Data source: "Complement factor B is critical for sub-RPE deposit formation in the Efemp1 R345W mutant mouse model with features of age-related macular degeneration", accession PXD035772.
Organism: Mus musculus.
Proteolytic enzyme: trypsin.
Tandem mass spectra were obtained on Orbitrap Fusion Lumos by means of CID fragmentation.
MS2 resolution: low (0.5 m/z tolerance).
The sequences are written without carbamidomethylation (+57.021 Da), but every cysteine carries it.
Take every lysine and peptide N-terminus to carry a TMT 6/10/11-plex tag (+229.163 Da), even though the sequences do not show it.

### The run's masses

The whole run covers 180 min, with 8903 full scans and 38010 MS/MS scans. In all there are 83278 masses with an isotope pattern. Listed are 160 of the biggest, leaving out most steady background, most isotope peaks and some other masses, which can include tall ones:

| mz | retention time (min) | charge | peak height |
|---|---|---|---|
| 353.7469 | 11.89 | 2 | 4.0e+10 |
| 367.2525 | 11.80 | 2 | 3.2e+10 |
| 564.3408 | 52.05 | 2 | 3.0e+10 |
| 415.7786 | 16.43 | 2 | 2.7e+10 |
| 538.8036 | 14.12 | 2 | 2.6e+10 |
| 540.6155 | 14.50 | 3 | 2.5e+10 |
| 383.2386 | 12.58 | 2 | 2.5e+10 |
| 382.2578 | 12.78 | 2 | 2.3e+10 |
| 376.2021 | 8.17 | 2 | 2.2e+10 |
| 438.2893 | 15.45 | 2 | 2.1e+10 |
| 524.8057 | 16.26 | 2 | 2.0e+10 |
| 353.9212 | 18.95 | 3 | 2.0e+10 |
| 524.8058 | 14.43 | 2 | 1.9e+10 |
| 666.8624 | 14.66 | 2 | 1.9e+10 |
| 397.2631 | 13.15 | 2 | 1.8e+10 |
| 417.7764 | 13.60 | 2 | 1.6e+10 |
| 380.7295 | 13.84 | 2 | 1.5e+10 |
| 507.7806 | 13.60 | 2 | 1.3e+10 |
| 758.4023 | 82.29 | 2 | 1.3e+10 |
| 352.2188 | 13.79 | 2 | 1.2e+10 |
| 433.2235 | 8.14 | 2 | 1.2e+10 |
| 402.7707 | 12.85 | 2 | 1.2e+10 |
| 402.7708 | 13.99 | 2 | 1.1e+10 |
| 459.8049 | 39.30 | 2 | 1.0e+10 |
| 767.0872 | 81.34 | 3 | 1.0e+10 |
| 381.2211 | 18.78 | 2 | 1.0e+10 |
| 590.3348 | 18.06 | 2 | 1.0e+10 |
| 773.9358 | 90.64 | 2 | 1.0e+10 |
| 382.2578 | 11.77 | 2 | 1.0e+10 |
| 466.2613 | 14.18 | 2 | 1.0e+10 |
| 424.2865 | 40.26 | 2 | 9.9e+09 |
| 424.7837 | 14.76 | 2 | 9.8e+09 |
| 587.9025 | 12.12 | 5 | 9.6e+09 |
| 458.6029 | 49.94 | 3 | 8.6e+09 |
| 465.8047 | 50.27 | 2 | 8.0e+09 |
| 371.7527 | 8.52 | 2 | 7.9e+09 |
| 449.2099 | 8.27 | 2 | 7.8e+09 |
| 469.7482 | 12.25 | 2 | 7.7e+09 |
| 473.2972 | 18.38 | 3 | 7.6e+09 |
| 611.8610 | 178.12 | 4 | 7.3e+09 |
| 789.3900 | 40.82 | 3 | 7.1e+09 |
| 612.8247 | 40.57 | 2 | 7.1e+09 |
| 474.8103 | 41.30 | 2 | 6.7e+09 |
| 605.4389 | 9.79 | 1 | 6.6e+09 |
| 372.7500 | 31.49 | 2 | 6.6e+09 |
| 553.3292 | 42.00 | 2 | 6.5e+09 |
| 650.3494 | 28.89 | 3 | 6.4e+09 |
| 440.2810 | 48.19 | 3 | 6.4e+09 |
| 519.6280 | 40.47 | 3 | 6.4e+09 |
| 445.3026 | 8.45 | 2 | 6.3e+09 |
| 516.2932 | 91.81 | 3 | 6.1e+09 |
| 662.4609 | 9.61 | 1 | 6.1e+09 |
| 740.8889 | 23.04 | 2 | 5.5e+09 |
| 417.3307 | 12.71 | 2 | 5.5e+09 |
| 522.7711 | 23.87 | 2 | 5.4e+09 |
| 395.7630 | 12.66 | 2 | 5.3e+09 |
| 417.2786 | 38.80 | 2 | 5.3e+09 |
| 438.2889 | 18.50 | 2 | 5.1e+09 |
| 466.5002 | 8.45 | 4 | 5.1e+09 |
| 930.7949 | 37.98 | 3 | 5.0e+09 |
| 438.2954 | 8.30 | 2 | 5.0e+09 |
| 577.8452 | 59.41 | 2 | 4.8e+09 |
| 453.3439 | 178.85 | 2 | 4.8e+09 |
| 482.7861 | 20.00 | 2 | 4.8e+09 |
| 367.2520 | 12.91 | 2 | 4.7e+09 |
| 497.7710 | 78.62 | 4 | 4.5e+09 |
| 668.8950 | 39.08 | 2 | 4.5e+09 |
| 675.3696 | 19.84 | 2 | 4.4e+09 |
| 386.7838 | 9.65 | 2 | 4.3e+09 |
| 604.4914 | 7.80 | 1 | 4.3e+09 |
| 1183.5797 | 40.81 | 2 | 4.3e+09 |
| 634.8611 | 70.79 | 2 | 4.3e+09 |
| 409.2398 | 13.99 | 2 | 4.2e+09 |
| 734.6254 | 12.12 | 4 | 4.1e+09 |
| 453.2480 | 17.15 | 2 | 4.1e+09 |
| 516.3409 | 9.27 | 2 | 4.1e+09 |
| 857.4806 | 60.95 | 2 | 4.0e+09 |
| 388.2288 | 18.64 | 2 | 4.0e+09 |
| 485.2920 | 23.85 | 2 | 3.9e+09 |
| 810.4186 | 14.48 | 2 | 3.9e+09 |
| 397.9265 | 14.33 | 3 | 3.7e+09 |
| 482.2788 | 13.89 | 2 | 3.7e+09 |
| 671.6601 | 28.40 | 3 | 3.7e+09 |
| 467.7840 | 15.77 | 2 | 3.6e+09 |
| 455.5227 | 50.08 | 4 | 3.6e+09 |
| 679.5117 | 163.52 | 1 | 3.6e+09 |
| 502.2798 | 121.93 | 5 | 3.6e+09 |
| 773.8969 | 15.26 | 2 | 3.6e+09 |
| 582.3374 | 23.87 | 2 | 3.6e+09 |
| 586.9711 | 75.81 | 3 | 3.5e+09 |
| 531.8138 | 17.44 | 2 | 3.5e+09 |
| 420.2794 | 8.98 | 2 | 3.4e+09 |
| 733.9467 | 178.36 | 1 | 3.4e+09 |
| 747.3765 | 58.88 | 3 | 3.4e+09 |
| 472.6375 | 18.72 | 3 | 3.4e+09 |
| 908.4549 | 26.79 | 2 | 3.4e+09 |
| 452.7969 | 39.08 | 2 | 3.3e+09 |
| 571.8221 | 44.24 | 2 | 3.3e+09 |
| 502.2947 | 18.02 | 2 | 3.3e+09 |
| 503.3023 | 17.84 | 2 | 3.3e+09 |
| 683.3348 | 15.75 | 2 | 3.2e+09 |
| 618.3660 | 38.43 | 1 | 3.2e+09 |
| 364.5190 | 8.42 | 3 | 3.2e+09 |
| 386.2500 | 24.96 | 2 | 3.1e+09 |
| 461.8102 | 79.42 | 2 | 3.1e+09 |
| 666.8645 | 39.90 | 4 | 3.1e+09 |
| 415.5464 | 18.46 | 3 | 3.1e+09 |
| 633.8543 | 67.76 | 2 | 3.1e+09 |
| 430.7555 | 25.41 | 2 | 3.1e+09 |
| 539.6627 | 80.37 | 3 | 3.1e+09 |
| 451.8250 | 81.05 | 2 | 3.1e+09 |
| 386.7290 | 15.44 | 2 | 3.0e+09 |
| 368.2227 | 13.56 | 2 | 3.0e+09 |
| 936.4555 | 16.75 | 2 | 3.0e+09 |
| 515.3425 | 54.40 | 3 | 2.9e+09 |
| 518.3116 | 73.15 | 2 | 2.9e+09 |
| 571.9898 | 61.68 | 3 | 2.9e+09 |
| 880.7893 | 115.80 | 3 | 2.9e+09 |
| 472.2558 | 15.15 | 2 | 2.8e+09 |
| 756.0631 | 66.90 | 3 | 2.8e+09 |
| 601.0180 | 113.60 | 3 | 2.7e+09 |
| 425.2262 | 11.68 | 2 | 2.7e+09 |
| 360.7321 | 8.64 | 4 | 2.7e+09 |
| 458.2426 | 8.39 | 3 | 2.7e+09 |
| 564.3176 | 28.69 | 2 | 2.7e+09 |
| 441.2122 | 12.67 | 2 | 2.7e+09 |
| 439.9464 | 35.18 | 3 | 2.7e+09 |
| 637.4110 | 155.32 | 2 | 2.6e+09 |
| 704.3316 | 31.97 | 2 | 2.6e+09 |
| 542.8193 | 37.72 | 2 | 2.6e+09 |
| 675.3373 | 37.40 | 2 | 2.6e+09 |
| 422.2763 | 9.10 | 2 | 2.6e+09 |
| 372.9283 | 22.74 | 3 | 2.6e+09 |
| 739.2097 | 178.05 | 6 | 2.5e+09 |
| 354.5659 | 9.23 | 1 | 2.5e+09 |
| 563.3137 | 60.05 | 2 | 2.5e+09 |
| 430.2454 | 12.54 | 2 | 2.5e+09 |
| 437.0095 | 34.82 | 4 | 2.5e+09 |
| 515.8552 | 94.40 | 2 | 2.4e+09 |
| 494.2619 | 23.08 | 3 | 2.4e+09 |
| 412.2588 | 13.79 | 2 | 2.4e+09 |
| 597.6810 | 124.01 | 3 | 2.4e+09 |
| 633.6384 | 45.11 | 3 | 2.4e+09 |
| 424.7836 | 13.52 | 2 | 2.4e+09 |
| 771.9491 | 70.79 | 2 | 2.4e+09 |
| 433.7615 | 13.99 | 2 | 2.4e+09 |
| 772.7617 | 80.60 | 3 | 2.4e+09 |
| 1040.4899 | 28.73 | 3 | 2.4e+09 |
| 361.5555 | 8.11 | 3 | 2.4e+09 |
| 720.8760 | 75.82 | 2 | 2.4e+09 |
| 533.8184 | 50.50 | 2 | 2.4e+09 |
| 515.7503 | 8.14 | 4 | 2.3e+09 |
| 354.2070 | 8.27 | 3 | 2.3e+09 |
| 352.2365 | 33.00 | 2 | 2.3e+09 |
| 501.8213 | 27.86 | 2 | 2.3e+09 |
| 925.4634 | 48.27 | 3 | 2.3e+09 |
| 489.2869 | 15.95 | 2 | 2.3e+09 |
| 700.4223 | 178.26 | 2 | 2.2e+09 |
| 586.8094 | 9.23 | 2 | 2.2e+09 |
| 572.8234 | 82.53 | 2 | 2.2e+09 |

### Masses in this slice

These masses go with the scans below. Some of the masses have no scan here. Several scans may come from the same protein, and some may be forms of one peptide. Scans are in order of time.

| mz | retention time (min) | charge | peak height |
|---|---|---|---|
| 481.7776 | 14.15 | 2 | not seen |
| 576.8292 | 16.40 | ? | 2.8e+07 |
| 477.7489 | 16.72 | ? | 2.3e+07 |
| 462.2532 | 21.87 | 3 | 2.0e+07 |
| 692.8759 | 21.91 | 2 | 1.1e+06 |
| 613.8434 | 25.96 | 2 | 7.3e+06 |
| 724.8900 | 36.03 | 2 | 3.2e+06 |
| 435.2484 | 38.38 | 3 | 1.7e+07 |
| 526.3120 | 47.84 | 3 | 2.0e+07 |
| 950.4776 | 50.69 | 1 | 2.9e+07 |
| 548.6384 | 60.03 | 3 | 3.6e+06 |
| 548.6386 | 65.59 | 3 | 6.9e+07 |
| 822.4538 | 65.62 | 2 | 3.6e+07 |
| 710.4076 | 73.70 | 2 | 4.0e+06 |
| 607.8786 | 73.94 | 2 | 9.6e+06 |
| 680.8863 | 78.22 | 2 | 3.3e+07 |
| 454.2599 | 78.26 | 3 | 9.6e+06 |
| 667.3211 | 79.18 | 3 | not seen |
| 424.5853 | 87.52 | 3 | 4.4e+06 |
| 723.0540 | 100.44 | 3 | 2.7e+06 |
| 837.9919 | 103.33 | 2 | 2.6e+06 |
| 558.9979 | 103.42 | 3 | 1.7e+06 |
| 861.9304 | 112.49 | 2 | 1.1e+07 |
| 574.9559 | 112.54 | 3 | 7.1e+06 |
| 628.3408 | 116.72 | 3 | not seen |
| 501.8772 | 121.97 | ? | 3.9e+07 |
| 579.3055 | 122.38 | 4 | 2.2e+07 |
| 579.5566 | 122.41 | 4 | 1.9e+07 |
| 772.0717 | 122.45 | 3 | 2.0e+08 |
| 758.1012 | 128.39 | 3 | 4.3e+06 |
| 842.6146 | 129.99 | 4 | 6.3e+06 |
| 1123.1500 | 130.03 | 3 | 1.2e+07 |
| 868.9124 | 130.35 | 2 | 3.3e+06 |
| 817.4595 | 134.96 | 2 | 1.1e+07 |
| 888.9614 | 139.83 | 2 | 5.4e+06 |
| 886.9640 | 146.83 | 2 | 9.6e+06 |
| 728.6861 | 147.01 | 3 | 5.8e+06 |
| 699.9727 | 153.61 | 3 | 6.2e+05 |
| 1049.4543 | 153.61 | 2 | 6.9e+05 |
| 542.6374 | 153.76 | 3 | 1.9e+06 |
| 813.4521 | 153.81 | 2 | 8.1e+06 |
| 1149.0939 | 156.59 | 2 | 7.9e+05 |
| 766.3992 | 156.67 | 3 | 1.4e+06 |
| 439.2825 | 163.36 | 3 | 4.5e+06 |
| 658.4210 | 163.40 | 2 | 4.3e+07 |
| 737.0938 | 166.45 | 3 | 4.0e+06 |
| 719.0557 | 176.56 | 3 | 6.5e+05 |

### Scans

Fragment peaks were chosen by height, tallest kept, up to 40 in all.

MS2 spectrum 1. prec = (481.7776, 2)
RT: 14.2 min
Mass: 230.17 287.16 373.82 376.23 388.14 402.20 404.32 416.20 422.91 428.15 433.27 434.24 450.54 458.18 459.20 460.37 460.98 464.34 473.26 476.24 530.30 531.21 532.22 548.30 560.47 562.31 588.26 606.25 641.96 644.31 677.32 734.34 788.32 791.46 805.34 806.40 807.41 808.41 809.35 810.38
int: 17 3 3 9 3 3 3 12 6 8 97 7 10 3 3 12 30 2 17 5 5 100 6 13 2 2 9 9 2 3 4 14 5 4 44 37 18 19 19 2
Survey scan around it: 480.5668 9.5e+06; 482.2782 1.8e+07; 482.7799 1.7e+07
Call: none found

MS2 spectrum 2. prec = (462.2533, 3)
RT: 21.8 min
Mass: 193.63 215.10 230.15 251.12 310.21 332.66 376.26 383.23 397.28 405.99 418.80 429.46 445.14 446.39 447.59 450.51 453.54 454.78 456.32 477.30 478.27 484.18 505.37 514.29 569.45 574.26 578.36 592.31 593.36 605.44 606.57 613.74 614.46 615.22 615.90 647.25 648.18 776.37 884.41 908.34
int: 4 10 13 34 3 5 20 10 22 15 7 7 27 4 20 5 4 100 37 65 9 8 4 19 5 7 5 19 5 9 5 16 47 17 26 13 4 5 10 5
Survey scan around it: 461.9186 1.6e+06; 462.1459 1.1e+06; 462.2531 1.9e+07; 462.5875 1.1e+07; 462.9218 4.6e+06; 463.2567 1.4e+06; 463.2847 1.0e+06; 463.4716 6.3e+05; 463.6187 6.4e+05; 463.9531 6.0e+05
Call: RDYEDTK
How sure: secure
Source protein: Nebulin (Neb, A0A571BF58)
Fragment assignments:
ion	m/z
y1	376.26
y2	477.30
y3	592.31
y5	884.41
b1^2	193.63
b2^2	251.12
b3^2	332.66
b4^2	397.28
b5	908.34
b5^2	454.78
b6^2	505.37
y3-H2O	574.26
b2-NH3	484.18
b3-NH3	647.25
b4-NH3	776.37
precursor-H2O^3	456.32
y2 isotope	478.27
y3 isotope	593.36
b3-NH3 isotope	648.18

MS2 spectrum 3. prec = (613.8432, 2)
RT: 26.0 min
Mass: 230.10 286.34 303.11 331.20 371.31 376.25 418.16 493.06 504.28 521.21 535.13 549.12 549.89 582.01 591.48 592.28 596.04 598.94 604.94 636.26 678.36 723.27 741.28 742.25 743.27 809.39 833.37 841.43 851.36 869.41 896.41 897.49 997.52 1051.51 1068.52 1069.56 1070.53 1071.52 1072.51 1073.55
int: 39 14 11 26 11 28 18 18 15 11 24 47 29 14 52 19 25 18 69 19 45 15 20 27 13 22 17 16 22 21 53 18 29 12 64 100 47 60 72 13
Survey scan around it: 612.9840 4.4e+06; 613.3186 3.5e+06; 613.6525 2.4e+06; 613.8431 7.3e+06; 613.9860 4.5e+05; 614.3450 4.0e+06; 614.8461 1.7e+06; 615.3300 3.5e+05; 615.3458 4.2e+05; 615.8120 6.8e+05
Call: TSMSSQK
How sure: secure
Source protein: Transforming acidic coiled-coil-containing protein 1 (Tacc1, Q6Y685)
Fragment assignments:
ion	m/z
y1	376.25
y2	504.28
y3	591.48
y4	678.36
y5	809.39
y6	896.41
b1	331.20
b2	418.16
b3	549.12
b4	636.26
b5	723.27
b6	851.36
b6-H2O	833.37
a1	303.11
a3	521.21
precursor-H2O^2	604.94
y6 isotope	897.49

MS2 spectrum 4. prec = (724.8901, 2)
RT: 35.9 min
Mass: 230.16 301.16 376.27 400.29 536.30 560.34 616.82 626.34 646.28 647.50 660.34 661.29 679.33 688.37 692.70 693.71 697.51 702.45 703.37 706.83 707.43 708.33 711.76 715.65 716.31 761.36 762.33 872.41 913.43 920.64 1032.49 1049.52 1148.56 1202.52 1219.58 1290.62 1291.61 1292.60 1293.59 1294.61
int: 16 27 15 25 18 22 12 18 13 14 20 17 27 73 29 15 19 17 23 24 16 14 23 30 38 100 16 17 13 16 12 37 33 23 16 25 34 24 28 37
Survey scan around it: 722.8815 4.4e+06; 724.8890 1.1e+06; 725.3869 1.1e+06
Call: AVCQPQCK
How sure: secure
Source protein: Isoform 2 of Nephronectin (Npnt, Q91V88-2)
Fragment assignments:
ion	m/z
y1	376.27
y2	536.30
y4	761.36
y6	1049.52
y7	1148.56
b1	301.16
b2	400.29
b3	560.34
b4	688.37
b6	913.43
y3-H2O	646.28
y5-NH3	872.41
y6-NH3	1032.49
a4	660.34
precursor-H2O^2	716.31
y4 isotope	762.33

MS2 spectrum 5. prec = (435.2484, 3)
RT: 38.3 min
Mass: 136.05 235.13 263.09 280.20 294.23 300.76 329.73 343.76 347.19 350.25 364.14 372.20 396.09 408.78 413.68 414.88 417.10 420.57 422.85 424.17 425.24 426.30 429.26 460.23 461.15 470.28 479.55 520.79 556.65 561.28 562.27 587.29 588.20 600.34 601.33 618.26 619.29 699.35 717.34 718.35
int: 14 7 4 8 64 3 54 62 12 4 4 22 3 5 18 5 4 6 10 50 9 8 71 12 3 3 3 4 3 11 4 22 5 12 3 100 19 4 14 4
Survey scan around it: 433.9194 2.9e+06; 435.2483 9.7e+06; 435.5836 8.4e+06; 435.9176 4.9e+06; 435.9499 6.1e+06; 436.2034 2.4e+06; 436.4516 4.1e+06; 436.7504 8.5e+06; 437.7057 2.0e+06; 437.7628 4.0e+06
Call: GHYVGTLTAR
How sure: secure
Source protein: Nebulin (Neb, A0A571BF58)
Fragment assignments:
ion	m/z
y3	347.19
y4	460.23
y5	561.28
y6	618.26
y7	717.34
b2	424.17
b3	587.29
b3^2	294.23
b4^2	343.76
b5^2	372.20
b6^2	422.85
y6-H2O	600.34
y6-H2O^2	300.76
y7-H2O	699.35
y7-H2O^2	350.25
b6-H2O^2	413.68
b7-H2O^2	470.28
b8-H2O^2	520.79
precursor-H2O^3	429.26
immonium Y	136.05
b2 isotope	425.24
y4 isotope	461.15
y5 isotope	562.27
b3 isotope	588.20
y6 isotope	619.29
y7 isotope	718.35

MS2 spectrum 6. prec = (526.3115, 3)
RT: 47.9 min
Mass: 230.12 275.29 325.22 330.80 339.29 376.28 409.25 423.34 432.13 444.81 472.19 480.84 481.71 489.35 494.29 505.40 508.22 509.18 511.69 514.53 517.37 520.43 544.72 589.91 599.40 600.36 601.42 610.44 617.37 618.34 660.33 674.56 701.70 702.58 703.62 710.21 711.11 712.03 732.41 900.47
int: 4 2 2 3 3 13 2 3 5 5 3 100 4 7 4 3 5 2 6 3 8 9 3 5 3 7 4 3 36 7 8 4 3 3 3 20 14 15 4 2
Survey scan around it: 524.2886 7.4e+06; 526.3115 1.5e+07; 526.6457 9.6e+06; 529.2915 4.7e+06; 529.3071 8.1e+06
Call: YRQPADQLK
How sure: secure
Source protein: Nebulin (Neb, A0A571BF58)
Fragment assignments:
ion	m/z
y1	376.28
y2	489.35
y3	617.37
y4	732.41
y6	900.47
b5^2	423.34
b6^2	480.84
b7^2	544.72
y3-H2O	599.40
y3-NH3	600.36
b3-NH3	660.33
precursor-H2O^3	520.43
y3 isotope	618.34

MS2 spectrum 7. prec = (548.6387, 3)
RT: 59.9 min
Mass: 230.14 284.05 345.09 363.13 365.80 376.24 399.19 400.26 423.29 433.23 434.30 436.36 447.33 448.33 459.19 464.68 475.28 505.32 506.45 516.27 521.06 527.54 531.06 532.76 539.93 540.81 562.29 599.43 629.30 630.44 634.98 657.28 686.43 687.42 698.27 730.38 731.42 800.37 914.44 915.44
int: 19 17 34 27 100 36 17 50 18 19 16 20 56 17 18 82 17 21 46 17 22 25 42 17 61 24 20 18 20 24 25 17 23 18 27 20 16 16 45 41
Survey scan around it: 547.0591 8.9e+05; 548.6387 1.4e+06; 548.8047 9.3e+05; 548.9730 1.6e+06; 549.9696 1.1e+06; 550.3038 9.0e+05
Call: QVEAAADPADAK
How sure: secure
Source protein: Myosin-binding protein H-like (Mybphl, Q5FW53)
Fragment assignments:
ion	m/z
y1	376.24
y2	447.33
y3	562.29
y5	730.38
y5^2	365.80
y6^2	423.29
y7^2	459.19
b4	657.28
b6^2	400.26
b7	914.44
b8^2	506.45
b10^2	599.43
b9-H2O^2	532.76
a4	629.30
b11^2 or y11-H2O^2	634.98
y2 isotope	448.33

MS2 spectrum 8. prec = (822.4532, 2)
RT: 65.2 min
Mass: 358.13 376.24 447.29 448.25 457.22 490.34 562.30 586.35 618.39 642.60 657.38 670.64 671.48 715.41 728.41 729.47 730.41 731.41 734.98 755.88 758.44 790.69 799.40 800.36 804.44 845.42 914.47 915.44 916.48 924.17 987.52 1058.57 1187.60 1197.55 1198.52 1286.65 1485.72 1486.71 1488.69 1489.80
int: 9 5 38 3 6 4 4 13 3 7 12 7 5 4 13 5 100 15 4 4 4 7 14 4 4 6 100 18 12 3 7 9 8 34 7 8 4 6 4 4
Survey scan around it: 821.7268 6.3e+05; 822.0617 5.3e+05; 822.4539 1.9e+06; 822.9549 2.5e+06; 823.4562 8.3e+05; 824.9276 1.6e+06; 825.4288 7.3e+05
Same neutral mass as scan 7, in a different charge state, but 5 min later. Shared peaks include scan 7's b4, b7, y1, y2, y3 and y5.
Call: QVEAAADPADAK
How sure: secure
Source protein: Myosin-binding protein H-like (Mybphl, Q5FW53)
Fragment assignments:
ion	m/z
y1	376.24
y2	447.29
y3	562.30
y5	730.41
y6	845.42
y7	916.48
y8	987.52
y9	1058.57
y10	1187.60
y11	1286.65
b1	358.13
b2	457.22
b3	586.35
b4	657.38
b5	728.41
b6	799.40
b7	914.47
b10	1197.55
y2 isotope	448.25
b5 isotope	729.47
y5 isotope	731.41
b6 isotope	800.36
b7 isotope	915.44
b10 isotope	1198.52

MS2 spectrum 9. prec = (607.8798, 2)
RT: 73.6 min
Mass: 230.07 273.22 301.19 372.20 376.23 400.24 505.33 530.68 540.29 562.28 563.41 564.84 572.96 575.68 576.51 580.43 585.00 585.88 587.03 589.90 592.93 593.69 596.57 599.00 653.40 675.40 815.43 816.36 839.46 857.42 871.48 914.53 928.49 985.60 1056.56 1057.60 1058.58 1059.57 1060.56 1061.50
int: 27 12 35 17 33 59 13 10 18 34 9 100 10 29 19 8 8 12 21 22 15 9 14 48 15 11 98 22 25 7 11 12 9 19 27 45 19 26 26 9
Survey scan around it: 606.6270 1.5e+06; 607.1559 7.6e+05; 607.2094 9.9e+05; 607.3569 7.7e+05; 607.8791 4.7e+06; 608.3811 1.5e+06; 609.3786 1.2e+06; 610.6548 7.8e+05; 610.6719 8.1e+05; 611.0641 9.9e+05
Call: GGPVLGEK
How sure: secure
Source protein: Protein O-linked-mannose beta-1,2-N-acetylglucosaminyltransferase 1 (Pomgnt1, Q91X88)
Fragment assignments:
ion	m/z
y1	376.23
y2	505.33
y3	562.28
y4	675.40
y6	871.48
y7	928.49
b4	540.29
b5	653.40
b7	839.46
precursor-H2O^2	599.00
y3 isotope	563.41

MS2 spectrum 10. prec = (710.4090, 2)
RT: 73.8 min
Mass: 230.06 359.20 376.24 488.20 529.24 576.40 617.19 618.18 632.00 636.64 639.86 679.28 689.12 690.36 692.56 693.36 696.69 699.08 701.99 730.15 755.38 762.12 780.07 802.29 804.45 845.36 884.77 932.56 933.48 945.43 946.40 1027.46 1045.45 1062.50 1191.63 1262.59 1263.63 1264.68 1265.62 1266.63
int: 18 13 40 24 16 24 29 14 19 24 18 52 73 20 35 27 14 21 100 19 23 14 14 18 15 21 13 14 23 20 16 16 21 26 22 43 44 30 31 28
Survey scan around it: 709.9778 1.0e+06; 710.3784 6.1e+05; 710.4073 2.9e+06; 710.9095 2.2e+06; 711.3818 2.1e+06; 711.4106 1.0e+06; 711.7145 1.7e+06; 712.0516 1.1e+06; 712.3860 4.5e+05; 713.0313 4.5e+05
Call: EEENLTVK
How sure: secure
Source protein: Protein RRP5 homolog (Pdcd11, Q6NS46)
Fragment assignments:
ion	m/z
y1	376.24
y3	576.40
y6	932.56
b1	359.20
b2	488.20
b3	617.19
b6	945.43
b7-NH3	1027.46
b3 isotope	618.18
b6 isotope	946.40

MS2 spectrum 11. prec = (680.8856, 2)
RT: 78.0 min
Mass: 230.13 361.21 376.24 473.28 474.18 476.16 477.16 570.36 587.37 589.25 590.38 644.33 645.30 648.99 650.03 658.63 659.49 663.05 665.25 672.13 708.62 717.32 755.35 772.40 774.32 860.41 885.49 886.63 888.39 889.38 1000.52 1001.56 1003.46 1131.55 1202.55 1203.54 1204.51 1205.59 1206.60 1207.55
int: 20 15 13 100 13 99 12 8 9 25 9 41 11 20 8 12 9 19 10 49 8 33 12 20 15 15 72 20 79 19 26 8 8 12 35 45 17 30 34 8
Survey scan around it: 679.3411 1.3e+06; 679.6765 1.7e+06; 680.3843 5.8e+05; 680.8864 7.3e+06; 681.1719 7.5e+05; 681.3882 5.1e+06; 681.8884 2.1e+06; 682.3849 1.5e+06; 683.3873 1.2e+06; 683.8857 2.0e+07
Call: MDLQGNPK
How sure: secure
Source protein: Myosin-binding protein H-like (Mybphl, Q5FW53)
Fragment assignments:
ion	m/z
y1	376.24
y2	473.28
y3	587.37
y4	644.33
y5	772.40
y6	885.49
y7	1000.52
b1	361.21
b2	476.16
b3	589.25
b4	717.32
b5	774.32
b6	888.39
y3-NH3	570.36
y5-NH3	755.35
a6	860.41
precursor-H2O^2	672.13
y2 isotope	474.18
b2 isotope	477.16
b3 isotope	590.38
y4 isotope	645.30
y6 isotope	886.63
b6 isotope	889.38
y7 isotope	1001.56

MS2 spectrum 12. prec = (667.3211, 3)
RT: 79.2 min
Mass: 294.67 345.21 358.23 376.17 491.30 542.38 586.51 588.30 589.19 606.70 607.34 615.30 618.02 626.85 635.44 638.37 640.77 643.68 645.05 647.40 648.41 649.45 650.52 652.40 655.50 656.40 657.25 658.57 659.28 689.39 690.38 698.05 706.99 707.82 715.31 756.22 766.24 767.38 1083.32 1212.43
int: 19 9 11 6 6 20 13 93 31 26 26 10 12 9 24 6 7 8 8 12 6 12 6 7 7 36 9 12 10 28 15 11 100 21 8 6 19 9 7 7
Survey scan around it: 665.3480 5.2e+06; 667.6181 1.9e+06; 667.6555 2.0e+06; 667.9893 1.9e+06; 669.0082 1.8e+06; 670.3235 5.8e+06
Call: CSCEPGYEVTPDK
How sure: secure
Source protein: Latent-transforming growth factor beta-binding protein 2 (Ltbp2, O08999)
Fragment assignments:
ion	m/z
y1	376.17
y2	491.30
y3	588.30
y3^2	294.67
y4	689.39
y4^2	345.21
y9^2	618.02
b4	766.24
b7	1083.32
b7^2	542.38
b8	1212.43
b8^2	606.70
b9^2	656.40
b10^2	706.99
y1-H2O	358.23
b9-H2O^2	647.40
b10-H2O^2	698.05
y3 isotope	589.19
y4 isotope	690.38
b4 isotope	767.38

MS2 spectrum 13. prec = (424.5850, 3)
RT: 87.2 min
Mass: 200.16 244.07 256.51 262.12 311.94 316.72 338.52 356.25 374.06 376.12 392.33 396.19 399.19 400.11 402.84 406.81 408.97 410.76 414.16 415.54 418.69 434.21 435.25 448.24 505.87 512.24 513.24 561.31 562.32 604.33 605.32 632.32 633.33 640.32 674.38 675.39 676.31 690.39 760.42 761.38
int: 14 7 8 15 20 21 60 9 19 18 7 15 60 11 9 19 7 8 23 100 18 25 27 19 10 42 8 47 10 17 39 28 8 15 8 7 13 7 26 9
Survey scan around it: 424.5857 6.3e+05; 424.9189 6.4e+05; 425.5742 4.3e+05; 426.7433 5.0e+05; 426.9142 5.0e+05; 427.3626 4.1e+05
Call: AFLAQIHSR
How sure: secure
Source protein: Dystrobrevin alpha (Dtna, Q9D2N4)
Fragment assignments:
ion	m/z
y2	262.12
y3	399.19
y3^2	200.16
y4	512.24
y4^2	256.51
y5	640.32
y6^2	356.25
b2	448.24
b3	561.31
b4	632.32
b4^2	316.72
b5	760.42
b7^2	505.87
y2-H2O	244.07
precursor-H2O^3	418.69
y3 isotope	400.11
y4 isotope	513.24
b3 isotope	562.32
b4 isotope	633.33
b5 isotope	761.38

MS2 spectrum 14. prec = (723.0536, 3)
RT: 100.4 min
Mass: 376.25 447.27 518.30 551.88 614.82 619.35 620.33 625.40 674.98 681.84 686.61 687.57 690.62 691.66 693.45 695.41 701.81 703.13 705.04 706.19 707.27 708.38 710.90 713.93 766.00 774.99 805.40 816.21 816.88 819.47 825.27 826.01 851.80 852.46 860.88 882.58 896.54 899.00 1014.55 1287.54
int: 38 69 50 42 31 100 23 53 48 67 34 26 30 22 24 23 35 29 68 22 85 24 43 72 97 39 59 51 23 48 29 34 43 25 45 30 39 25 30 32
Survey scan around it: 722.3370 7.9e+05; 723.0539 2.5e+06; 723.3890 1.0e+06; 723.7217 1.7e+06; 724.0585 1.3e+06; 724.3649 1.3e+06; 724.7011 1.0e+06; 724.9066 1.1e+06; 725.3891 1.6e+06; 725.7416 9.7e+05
Call: TSYHTPADM[Oxidation]LSVTAAK
How sure: secure
Source protein: Nebulin (Neb, A0A571BF58)
Fragment assignments:
ion	m/z
y1	376.25
y2	447.27
y3	518.30
y4	619.35
y6	805.40
y11^2	674.98
b5	819.47
b8^2	551.88
b9^2	625.40
b10^2	681.84
b12^2	774.99
b13^2	825.27
b14^2	860.88
b15^2	896.54
b12-H2O^2	766.00
b13-H2O^2 or b13-NH3^2	816.88
y4 isotope	620.33

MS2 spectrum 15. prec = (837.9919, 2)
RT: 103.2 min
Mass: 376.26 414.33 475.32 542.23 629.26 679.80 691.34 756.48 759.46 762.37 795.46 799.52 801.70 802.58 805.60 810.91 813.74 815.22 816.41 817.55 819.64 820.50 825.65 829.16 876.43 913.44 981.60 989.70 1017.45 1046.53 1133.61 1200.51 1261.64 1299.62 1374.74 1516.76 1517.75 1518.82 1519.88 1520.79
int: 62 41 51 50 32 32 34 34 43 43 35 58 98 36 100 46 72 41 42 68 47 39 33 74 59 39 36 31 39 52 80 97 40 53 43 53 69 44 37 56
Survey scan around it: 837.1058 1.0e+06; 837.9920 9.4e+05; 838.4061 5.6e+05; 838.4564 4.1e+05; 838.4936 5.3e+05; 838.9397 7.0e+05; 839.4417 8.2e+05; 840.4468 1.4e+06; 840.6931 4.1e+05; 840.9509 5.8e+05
Call: ALQSGINASEVK
How sure: secure
Source protein: Nebulin (Neb, A0A571BF58)
Fragment assignments:
ion	m/z
y1	376.26
y2	475.32
y4	691.34
y5	762.37
y6	876.43
y7	989.70
y8	1046.53
y9	1133.61
y10	1261.64
y11	1374.74
b2	414.33
b3	542.23
b4	629.26
b6	799.52
b7	913.44
b10	1200.51
b11	1299.62
precursor-H2O^2	829.16

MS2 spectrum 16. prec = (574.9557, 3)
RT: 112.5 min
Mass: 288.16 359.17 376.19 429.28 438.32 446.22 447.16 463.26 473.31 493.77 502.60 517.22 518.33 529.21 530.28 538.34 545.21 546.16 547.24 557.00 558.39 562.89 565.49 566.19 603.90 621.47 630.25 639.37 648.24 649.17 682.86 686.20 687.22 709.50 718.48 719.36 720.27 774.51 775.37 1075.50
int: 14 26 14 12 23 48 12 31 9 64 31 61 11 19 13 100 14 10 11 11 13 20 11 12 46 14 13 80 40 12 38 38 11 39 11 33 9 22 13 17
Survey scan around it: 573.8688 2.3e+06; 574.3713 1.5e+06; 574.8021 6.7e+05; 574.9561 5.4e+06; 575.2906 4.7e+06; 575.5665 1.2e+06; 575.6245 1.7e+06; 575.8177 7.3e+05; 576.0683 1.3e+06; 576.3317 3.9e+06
Call: ESVGGDTEAMASALR
How sure: secure
Source protein: Mannose-6-phosphate isomerase (Mpi, Q924M7)
Fragment assignments:
ion	m/z
y2	288.16
y5	517.22
y6	648.24
y7	719.36
b3	545.21
b7^2	438.32
b8^2	502.60
b9	1075.50
b9^2	538.34
b10^2	603.90
b13^2	718.48
b8-H2O^2	493.77
b9-H2O^2	529.21
b13-H2O^2	709.50
y3 or b1	359.17
b7-H2O^2 or y4-NH3	429.28
y4 or b2	446.22
b11^2 or y13^2	639.37
y14^2 or b12^2	682.86
y5 isotope	518.33
y6 isotope	649.17
y7 isotope	720.27

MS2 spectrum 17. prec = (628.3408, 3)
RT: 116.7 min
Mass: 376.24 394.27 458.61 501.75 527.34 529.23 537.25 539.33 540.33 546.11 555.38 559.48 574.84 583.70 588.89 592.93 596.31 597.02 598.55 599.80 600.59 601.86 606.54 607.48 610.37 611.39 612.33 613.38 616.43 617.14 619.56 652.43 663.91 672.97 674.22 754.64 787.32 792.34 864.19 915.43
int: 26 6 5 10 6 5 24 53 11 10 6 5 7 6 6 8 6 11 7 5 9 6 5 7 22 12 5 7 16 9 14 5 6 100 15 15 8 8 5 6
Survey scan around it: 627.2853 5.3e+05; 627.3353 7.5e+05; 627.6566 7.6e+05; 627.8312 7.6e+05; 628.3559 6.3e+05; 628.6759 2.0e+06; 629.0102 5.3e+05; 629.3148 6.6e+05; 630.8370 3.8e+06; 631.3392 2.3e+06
Call: NAMQIQSDNLYK
How sure: secure
Source protein: Nebulin (Neb, A0A571BF58)
Fragment assignments:
ion	m/z
y1	376.24
y2	539.33
y3	652.43
b3	546.11
b4	674.22
b5	787.32
b6	915.43
b7^2	501.75
b9^2	616.43
b10^2	672.97
b11^2	754.64
b3-NH3	529.23
y2 isotope	540.33

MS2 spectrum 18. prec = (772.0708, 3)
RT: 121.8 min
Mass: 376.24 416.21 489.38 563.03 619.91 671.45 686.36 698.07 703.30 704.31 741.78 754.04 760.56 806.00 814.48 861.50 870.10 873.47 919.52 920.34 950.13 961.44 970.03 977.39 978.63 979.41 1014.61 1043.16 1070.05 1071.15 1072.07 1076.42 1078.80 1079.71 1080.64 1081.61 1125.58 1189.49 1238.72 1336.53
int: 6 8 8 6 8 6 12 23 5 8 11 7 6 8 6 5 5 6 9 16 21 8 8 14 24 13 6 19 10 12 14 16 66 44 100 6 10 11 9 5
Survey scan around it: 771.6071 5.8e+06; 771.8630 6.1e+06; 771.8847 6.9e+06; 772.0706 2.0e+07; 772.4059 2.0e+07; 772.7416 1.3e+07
Call: GECQSEGVLFFQGNRK
How sure: secure
Source protein: Hemopexin (Hpx, Q91X72)
Fragment assignments:
ion	m/z
y1	376.24
y4	703.30
y6	978.63
y7	1125.58
y8	1238.72
y8^2	619.91
y10^2	698.07
y12^2	806.00
y13^2	870.10
y14^2	950.13
y15^2	1014.61
b2	416.21
b4	704.31
b6	920.34
b7	977.39
b8	1076.42
b9	1189.49
b10	1336.53
b15^2	970.03
y5-NH3	814.48
y4-NH3 or b4-H2O	686.36

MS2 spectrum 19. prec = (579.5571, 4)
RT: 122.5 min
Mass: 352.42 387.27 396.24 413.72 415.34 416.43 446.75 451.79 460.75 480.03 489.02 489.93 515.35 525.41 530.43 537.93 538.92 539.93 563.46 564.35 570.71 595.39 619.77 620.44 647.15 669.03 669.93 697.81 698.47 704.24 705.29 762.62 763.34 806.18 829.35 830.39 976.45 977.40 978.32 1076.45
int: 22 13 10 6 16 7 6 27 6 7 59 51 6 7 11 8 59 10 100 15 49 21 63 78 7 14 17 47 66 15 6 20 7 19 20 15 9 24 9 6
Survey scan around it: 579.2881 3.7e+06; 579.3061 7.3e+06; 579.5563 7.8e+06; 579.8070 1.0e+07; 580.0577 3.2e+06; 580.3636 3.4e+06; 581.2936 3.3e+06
Call: GECQSEGVLFFQGNRK via the M+1 peak
How sure: secure
Source protein: Hemopexin (Hpx, Q91X72)
Fragment assignments:
ion	m/z
y4^2	352.42
y7^2	563.46
y8^2	619.77
y8^3	413.72
y9^3	446.75
y10^2	697.81
y11^2	762.62
y12^2	806.18
y12^3	537.93
b4	704.24
b5^2	396.24
b6^2	460.75
b7	977.40
b8	1076.45
b8^2	538.92
b9^2	595.39
b10^2	669.03
y2-NH3	515.35
a5	763.34
b4 isotope	705.29
b7 isotope	978.32

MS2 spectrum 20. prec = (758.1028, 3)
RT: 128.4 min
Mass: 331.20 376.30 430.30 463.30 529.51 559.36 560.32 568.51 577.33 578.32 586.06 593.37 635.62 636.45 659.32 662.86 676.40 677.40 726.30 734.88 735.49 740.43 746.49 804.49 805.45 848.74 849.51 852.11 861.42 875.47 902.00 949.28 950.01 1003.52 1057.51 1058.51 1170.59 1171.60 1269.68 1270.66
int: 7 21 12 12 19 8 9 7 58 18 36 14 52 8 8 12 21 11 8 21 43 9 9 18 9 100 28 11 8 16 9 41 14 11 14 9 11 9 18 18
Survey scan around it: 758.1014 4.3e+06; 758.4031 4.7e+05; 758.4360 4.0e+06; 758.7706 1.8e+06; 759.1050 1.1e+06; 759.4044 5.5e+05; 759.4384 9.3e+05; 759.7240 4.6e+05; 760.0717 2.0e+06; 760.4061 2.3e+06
Call: TQVTDSPVLVQAQVNSK
How sure: secure
Source protein: Nebulin (Neb, A0A571BF58)
Fragment assignments:
ion	m/z
y1	376.30
y2	463.30
y3	577.33
y4	676.40
y5	804.49
y6	875.47
y7	1003.52
b1	331.20
b4	659.32
b6	861.42
b8	1057.51
b8^2	529.51
b9	1170.59
b9^2	586.06
b10	1269.68
b10^2	635.62
b12^2	734.88
b14^2	848.74
b16^2	949.28
y3-H2O	559.36
y3-NH3	560.32
y3 isotope	578.32
y4 isotope	677.40
y5 isotope	805.45
b8 isotope	1058.51
b9 isotope	1171.60
b10 isotope	1270.66

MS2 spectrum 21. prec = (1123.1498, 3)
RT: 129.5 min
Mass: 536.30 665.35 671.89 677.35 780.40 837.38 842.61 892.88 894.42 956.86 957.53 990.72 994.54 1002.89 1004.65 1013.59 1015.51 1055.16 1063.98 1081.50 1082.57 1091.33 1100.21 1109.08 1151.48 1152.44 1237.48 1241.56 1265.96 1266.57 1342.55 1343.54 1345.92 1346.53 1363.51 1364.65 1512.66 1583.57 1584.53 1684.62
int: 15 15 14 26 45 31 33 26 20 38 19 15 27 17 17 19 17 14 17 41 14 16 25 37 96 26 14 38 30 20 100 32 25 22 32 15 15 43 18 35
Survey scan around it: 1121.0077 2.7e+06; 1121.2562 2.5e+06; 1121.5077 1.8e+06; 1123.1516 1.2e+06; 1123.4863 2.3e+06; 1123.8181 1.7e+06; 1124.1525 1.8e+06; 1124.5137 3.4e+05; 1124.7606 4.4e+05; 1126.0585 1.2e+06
Call: DGFQCGPCPDGYTGNGITCSDVDECK
How sure: secure
Source protein: Thrombospondin-4 (Thbs4, Q9Z1T2)
Fragment assignments:
ion	m/z
y2	536.30
y3	665.35
y4	780.40
y6	994.54
y7	1081.50
y8	1241.56
y9	1342.55
y9^2	671.89
y11	1512.66
y13^2	842.61
y14^2	892.88
y16^2	1002.89
y18^2	1109.08
y20^2	1237.48
y21^2	1265.96
y22^2	1345.92
b4	677.35
b5	837.38
b6	894.42
b8	1151.48
b10	1363.51
b12	1583.57
b13	1684.62
b16^2	956.86
b17^2	1013.59
b18^2	1063.98
y18-H2O^2	1100.21
b17-H2O^2	1004.65
b18-H2O^2	1055.16
y7 isotope	1082.57
b8 isotope	1152.44
y9 isotope	1343.54
b10 isotope	1364.65
b12 isotope	1584.53

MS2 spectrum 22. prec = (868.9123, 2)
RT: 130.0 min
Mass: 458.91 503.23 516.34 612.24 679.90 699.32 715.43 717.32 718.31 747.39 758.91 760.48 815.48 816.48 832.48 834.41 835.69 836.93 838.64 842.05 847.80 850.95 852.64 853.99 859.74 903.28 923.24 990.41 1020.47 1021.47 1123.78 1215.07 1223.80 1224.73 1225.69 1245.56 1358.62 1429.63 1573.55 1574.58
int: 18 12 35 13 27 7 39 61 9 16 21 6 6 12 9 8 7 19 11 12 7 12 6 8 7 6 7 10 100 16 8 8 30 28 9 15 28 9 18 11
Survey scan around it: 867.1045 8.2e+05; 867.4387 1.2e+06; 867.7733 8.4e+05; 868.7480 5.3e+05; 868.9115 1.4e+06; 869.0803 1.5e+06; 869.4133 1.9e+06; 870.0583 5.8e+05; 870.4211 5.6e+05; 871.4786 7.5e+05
Call: TGDPFSGEPQIASDS
How sure: secure
Source protein: tRNA (guanine(37)-N(1))-methyltransferase (Trmt5, Q9D0C4)
Fragment assignments:
ion	m/z
y7	717.32
y9	903.28
y10	990.41
b3	503.23
b5	747.39
b6	834.41
b8	1020.47
b10	1245.56
b11	1358.62
b12	1429.63
y7-H2O	699.32
b6-H2O	816.48
precursor-H2O^2	859.74
y7 isotope	718.31
b8 isotope	1021.47

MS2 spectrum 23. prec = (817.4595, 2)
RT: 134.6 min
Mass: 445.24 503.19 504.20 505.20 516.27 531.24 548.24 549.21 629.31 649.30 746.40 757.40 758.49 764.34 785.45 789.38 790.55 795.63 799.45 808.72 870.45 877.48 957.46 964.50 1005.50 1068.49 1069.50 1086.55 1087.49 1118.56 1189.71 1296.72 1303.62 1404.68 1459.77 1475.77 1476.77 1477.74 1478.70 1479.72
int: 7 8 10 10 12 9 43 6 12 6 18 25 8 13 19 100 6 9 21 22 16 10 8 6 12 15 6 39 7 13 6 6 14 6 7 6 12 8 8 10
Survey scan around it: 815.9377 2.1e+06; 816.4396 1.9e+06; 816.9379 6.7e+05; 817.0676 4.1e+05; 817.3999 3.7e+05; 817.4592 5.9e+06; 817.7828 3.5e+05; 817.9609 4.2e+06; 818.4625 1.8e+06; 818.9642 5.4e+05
Call: TNALQISEPLYR
How sure: secure
Source protein: Nebulin (Neb, A0A571BF58)
Fragment assignments:
ion	m/z
y4	548.24
y6	764.34
y7	877.48
y8	1005.50
y8^2	503.19
y9	1118.56
y10	1189.71
y11	1303.62
b2	445.24
b3	516.27
b4	629.31
b5	757.40
b6	870.45
b7	957.46
b8	1086.55
b10	1296.72
b11	1459.77
y4-NH3	531.24
y6-H2O	746.40
b8-H2O	1068.49
precursor-H2O^2	808.72
y4 isotope	549.21
b5 isotope	758.49
b8 isotope	1087.49

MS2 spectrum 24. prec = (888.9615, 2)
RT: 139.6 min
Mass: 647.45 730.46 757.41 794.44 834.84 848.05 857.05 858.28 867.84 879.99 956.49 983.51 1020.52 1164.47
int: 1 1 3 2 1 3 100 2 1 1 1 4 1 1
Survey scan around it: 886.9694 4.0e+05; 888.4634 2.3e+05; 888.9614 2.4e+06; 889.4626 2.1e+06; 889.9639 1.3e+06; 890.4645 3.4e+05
Call: GIGW[Trp->Kynurenin]M[Oxidation]PEGSPEVLR
How sure: outside chance
Source protein: Nebulin (Neb, A0A571BF58), if the peptide is right
Fragment assignments:
ion	m/z
y7	757.41
y9	983.51
b5	794.44
b7	1020.52

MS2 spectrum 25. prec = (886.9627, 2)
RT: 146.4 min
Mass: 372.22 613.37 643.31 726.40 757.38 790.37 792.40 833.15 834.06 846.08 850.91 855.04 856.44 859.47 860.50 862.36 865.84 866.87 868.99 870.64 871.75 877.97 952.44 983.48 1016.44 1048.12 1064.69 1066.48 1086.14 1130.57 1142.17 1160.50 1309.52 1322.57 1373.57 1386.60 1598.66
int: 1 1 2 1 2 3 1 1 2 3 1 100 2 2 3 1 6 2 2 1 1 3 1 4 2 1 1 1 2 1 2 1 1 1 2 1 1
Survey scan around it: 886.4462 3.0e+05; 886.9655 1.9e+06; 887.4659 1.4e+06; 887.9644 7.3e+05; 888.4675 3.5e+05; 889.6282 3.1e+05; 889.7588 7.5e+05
Call: GIGWM[Oxidation]PEGSPEVLR
How sure: probable
Source protein: Nebulin (Neb, A0A571BF58)
Fragment assignments:
ion	m/z
y7	757.38
y9	983.48
b5	790.37
b7	1016.44
b9	1160.50
b11	1386.60
precursor-H2O^2	877.97

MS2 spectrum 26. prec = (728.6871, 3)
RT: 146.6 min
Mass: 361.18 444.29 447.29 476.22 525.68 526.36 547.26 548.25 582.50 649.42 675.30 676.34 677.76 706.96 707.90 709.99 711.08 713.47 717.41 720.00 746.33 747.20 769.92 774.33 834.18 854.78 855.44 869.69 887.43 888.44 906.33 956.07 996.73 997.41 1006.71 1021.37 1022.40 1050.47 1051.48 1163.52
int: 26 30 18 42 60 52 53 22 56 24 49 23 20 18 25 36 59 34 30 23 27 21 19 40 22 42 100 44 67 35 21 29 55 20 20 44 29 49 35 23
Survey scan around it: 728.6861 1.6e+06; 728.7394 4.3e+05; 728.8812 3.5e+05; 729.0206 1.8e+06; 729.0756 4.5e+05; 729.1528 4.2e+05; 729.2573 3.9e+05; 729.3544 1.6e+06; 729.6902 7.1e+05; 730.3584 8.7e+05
Call: GDGSVELYLDCAQADSVR
How sure: secure
Source protein: Thrombospondin-4 (Thbs4, Q9Z1T2)
Fragment assignments:
ion	m/z
y3	361.18
y4	476.22
y5	547.26
y6	675.30
y7	746.33
y8	906.33
y9	1021.37
y11^2	649.42
b6	774.33
b7	887.43
b8	1050.47
b9	1163.52
b9^2	582.50
b11^2	720.00
b14^2	854.78
b16^2	956.07
y5 isotope	548.25
y6 isotope	676.34
b7 isotope	888.44
y9 isotope	1022.40
b8 isotope	1051.48

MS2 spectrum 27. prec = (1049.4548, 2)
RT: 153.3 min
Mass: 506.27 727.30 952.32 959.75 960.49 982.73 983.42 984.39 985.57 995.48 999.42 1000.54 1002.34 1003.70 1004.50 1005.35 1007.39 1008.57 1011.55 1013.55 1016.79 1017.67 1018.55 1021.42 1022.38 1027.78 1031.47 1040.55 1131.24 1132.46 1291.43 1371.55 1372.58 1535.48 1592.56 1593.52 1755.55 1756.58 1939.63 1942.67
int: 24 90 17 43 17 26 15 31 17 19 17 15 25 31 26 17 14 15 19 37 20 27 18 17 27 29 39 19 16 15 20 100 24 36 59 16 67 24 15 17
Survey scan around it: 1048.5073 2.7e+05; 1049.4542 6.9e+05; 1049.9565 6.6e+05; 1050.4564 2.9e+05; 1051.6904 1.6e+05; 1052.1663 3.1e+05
Call: IYGPFCECDSFSCAR
How sure: secure
Source protein: Integrin beta-5 (Itgb5, O70309)
Fragment assignments:
ion	m/z
y6	727.30
y8	1002.34
y9	1131.24
y10	1291.43
y12	1535.48
y13	1592.56
y14	1755.55
b2	506.27
b9	1371.55
precursor-H2O^2	1040.55
b9 isotope	1372.58
y13 isotope	1593.52
y14 isotope	1756.58

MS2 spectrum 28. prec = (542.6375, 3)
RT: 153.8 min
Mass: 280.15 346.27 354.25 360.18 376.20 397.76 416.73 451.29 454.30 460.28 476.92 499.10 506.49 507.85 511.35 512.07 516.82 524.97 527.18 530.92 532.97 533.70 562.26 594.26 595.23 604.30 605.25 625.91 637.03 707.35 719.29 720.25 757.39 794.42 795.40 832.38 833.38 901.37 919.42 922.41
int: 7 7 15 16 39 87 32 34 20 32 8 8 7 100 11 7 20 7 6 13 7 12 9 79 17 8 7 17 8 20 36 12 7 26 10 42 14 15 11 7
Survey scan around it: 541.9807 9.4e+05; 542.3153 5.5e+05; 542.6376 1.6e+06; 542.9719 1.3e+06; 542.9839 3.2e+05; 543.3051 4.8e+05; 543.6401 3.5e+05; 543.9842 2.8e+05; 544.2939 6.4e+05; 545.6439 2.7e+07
Call: M[Oxidation]NEVISLW[Dioxidation]K
How sure: probable
Source protein: Spectrin alpha chain, non-erythrocytic 1 (Sptan1, P16546)
Fragment assignments:
ion	m/z
y1	376.20
y2	594.26
y3	707.35
y3^2	354.25
y4	794.42
y4^2	397.76
y5^2	454.30
b4	719.29
b4^2	360.18
b5	832.38
b5^2	416.73
b6	919.42
b6^2	460.28
b7^2	516.82
b8^2	625.91
b6-H2O	901.37
b6-H2O^2	451.29
b7-H2O^2	507.85
y2 isotope	595.23
b4 isotope	720.25
y4 isotope	795.40
b5 isotope	833.38

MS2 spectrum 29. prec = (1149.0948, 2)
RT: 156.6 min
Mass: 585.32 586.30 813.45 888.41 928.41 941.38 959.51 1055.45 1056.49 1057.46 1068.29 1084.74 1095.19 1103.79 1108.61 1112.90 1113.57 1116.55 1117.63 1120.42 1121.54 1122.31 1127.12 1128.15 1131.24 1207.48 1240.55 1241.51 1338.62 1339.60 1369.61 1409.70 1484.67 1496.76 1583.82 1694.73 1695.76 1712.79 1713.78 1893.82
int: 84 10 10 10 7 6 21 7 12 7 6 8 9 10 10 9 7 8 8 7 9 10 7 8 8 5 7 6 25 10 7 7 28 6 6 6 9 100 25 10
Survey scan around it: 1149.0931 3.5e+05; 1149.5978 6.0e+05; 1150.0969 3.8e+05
Call: SSPVNSSAPLAEDIDPELAR
How sure: secure
Source protein: Hepatocyte growth factor-regulated tyrosine kinase substrate (Hgs, Q99LI8)
Fragment assignments:
ion	m/z
y5	585.32
y7	813.45
y8	928.41
y9	1057.46
y12	1338.62
y13	1409.70
y14	1496.76
y15	1583.82
y18	1893.82
b7	888.41
b8	959.51
b9	1056.49
b11	1240.55
b12	1369.61
b13	1484.67
b15	1712.79
b8-H2O	941.38
b15-H2O	1694.73
b15-NH3	1695.76
y5 isotope	586.30
y12 isotope	1339.60
b15 isotope	1713.78

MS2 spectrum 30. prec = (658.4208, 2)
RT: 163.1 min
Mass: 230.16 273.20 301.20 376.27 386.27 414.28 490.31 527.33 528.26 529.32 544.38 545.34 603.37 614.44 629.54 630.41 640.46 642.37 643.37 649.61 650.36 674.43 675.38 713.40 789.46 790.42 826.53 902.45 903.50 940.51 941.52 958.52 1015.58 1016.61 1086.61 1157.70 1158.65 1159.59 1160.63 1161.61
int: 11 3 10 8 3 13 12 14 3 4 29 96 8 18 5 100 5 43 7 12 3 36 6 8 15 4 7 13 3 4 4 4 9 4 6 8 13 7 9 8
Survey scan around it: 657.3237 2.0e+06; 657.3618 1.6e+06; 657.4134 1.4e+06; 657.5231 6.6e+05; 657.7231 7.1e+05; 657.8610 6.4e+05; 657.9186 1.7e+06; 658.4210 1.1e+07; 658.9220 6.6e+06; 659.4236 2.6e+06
Call: ALLDALNK
How sure: secure
Source protein: Regulator of G-protein signaling 9-binding protein (Rgs9bp, Q148R9)
Fragment assignments:
ion	m/z
y1	376.27
y2	490.31
y3	603.37
y4	674.43
y5	789.46
y6	902.45
y7	1015.58
b1	301.20
b2	414.28
b3	527.33
b4	642.37
b5	713.40
b6	826.53
b7	940.51
a1	273.20
a2	386.27
a4	614.44
precursor-H2O^2	649.61
b3 isotope	528.26
b4 isotope	643.37
y4 isotope	675.38
y5 isotope	790.42
y6 isotope	903.50
y7 isotope	1016.61

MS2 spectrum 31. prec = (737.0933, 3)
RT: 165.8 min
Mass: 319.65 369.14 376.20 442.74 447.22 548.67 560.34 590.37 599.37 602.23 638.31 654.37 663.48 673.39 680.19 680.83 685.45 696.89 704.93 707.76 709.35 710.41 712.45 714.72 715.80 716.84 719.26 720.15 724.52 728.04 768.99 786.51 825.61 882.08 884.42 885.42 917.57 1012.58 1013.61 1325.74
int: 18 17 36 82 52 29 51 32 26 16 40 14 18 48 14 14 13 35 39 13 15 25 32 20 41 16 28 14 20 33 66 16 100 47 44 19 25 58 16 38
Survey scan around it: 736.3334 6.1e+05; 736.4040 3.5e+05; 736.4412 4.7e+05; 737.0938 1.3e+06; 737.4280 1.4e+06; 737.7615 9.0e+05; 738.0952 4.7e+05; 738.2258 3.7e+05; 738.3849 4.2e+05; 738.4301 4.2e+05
Call: ASIHVM[Oxidation]PDTPEILLAK
How sure: secure
Source protein: Nebulin (Neb, A0A571BF58)
Fragment assignments:
ion	m/z
y1	376.20
y2	447.22
y3	560.34
y4	673.39
y5	786.51
y7	1012.58
y10	1325.74
y10^2	663.48
b4	638.31
b4^2	319.65
b5^2	369.14
b6	884.42
b6^2	442.74
b9^2	599.37
b11^2	712.45
b12^2	768.99
b13^2	825.61
b14^2	882.08
b15^2	917.57
y10-H2O^2	654.37
b9-H2O^2	590.37
a5	709.35
b6 isotope	885.42
y7 isotope	1013.61

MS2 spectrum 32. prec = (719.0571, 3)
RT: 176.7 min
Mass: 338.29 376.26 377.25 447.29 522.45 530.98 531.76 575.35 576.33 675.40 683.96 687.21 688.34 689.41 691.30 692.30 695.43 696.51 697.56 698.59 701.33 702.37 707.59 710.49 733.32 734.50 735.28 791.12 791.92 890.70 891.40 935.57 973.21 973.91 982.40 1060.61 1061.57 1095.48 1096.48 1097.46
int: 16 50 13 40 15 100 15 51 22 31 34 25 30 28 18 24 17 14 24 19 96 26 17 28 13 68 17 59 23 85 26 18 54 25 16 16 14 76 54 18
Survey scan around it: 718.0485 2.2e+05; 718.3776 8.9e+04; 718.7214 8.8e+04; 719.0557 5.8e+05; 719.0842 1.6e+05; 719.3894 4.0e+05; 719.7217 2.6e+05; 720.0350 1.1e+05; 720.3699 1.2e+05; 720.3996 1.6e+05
Call: YTM[Oxidation]DPELPQFIQAK
How sure: probable
Source protein: Nebulin (Neb, A0A571BF58)
Fragment assignments:
ion	m/z
y1	376.26
y2	447.29
y3	575.35
y4	688.34
y7	1060.61
y7^2	530.98
b6	982.40
b7	1095.48
b10^2	734.50
b11^2	791.12
b13^2	890.70
y1 isotope	377.25
y3 isotope	576.33
b7 isotope	1096.48

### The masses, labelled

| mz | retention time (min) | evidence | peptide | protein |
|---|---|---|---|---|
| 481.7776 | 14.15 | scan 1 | unknown | - |
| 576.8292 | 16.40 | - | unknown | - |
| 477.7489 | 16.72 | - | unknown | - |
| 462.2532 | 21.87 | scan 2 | RDYEDTK | Neb |
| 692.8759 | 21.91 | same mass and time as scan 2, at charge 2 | RDYEDTK | Neb |
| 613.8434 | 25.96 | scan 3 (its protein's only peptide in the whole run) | TSMSSQK | Tacc1 (rests on one peptide) |
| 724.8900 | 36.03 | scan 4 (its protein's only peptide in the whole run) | AVCQPQCK | Npnt (rests on one peptide) |
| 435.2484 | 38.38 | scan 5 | GHYVGTLTAR | Neb |
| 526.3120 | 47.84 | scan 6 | YRQPADQLK | Neb |
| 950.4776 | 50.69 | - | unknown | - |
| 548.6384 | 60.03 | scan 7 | QVEAAADPADAK | Mybphl |
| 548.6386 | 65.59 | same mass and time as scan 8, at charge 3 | QVEAAADPADAK | Mybphl |
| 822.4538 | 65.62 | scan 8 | QVEAAADPADAK | Mybphl |
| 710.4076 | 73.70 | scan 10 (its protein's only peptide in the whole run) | EEENLTVK | Pdcd11 (rests on one peptide) |
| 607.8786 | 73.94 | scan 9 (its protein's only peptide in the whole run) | GGPVLGEK | Pomgnt1 (rests on one peptide) |
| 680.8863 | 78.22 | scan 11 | MDLQGNPK | Mybphl |
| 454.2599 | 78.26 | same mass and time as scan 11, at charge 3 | MDLQGNPK | Mybphl |
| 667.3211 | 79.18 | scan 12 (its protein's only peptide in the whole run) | CSCEPGYEVTPDK | Ltbp2 (rests on one peptide) |
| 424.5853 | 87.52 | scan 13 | AFLAQIHSR | Dtna |
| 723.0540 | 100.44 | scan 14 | TSYHTPADM[Oxidation]LSVTAAK | Neb |
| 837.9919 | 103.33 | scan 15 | ALQSGINASEVK | Neb |
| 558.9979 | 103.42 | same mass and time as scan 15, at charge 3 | ALQSGINASEVK | Neb |
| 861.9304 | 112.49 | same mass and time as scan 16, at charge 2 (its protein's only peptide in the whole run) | ESVGGDTEAMASALR | Mpi (rests on one peptide) |
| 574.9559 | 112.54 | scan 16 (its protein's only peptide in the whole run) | ESVGGDTEAMASALR | Mpi (rests on one peptide) |
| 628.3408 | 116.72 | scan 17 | NAMQIQSDNLYK | Neb |
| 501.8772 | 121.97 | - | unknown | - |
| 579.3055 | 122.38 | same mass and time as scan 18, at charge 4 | GECQSEGVLFFQGNRK | Hpx |
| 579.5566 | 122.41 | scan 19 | GECQSEGVLFFQGNRK via the M+1 peak | Hpx |
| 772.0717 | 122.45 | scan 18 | GECQSEGVLFFQGNRK | Hpx |
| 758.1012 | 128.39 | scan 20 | TQVTDSPVLVQAQVNSK | Neb |
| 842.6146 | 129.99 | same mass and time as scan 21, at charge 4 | DGFQCGPCPDGYTGNGITCSDVDECK | Thbs4 |
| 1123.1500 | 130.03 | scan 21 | DGFQCGPCPDGYTGNGITCSDVDECK | Thbs4 |
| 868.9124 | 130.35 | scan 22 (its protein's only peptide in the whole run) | TGDPFSGEPQIASDS | Trmt5 (rests on one peptide) |
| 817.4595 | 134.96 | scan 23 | TNALQISEPLYR | Neb |
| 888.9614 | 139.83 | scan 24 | GIGW[Trp->Kynurenin]M[Oxidation]PEGSPEVLR (only a guess) | Neb, if the peptide is right |
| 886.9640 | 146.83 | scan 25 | GIGWM[Oxidation]PEGSPEVLR | Neb |
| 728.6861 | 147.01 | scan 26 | GDGSVELYLDCAQADSVR | Thbs4 |
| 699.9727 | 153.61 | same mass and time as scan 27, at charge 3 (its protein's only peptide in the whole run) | IYGPFCECDSFSCAR | Itgb5 (rests on one peptide) |
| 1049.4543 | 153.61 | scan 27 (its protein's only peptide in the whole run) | IYGPFCECDSFSCAR | Itgb5 (rests on one peptide) |
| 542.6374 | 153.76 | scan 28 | M[Oxidation]NEVISLW[Dioxidation]K | Sptan1 |
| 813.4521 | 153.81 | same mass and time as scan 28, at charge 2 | M[Oxidation]NEVISLW[Dioxidation]K | Sptan1 |
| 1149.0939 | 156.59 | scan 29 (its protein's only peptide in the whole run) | SSPVNSSAPLAEDIDPELAR | Hgs (rests on one peptide) |
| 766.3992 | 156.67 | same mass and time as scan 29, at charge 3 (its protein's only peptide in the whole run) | SSPVNSSAPLAEDIDPELAR | Hgs (rests on one peptide) |
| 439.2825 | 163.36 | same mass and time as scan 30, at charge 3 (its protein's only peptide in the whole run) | ALLDALNK | Rgs9bp (rests on one peptide) |
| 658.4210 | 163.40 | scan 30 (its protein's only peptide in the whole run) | ALLDALNK | Rgs9bp (rests on one peptide) |
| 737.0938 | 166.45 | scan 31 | ASIHVM[Oxidation]PDTPEILLAK | Neb |
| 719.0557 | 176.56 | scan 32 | YTM[Oxidation]DPELPQFIQAK | Neb |

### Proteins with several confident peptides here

- Scans 2, 5, 6, 14, 15, 17, 20, 23, 25, 31 and 32: 11 peptides of Nebulin (Neb, A0A571BF58). These scans cover residues 498-514, 1511-1524, 1665-1676, 2106-2121, 3900-3908, 3942-3957, 4409-4420, 4603-4616, 4741-4750, 5259-5265 and 5381-5392 of its 7523 residues. Scan 24 may belong here too.
- Scans 7, 8 and 11: 2 peptides of Myosin-binding protein H-like (Mybphl, Q5FW53). These scans cover residues 16-27 and 300-307 of its 355 residues.
- Scans 21 and 26: 2 peptides of Thrombospondin-4 (Thbs4, Q9Z1T2). These scans cover residues 139-156 and 308-333 of its 963 residues.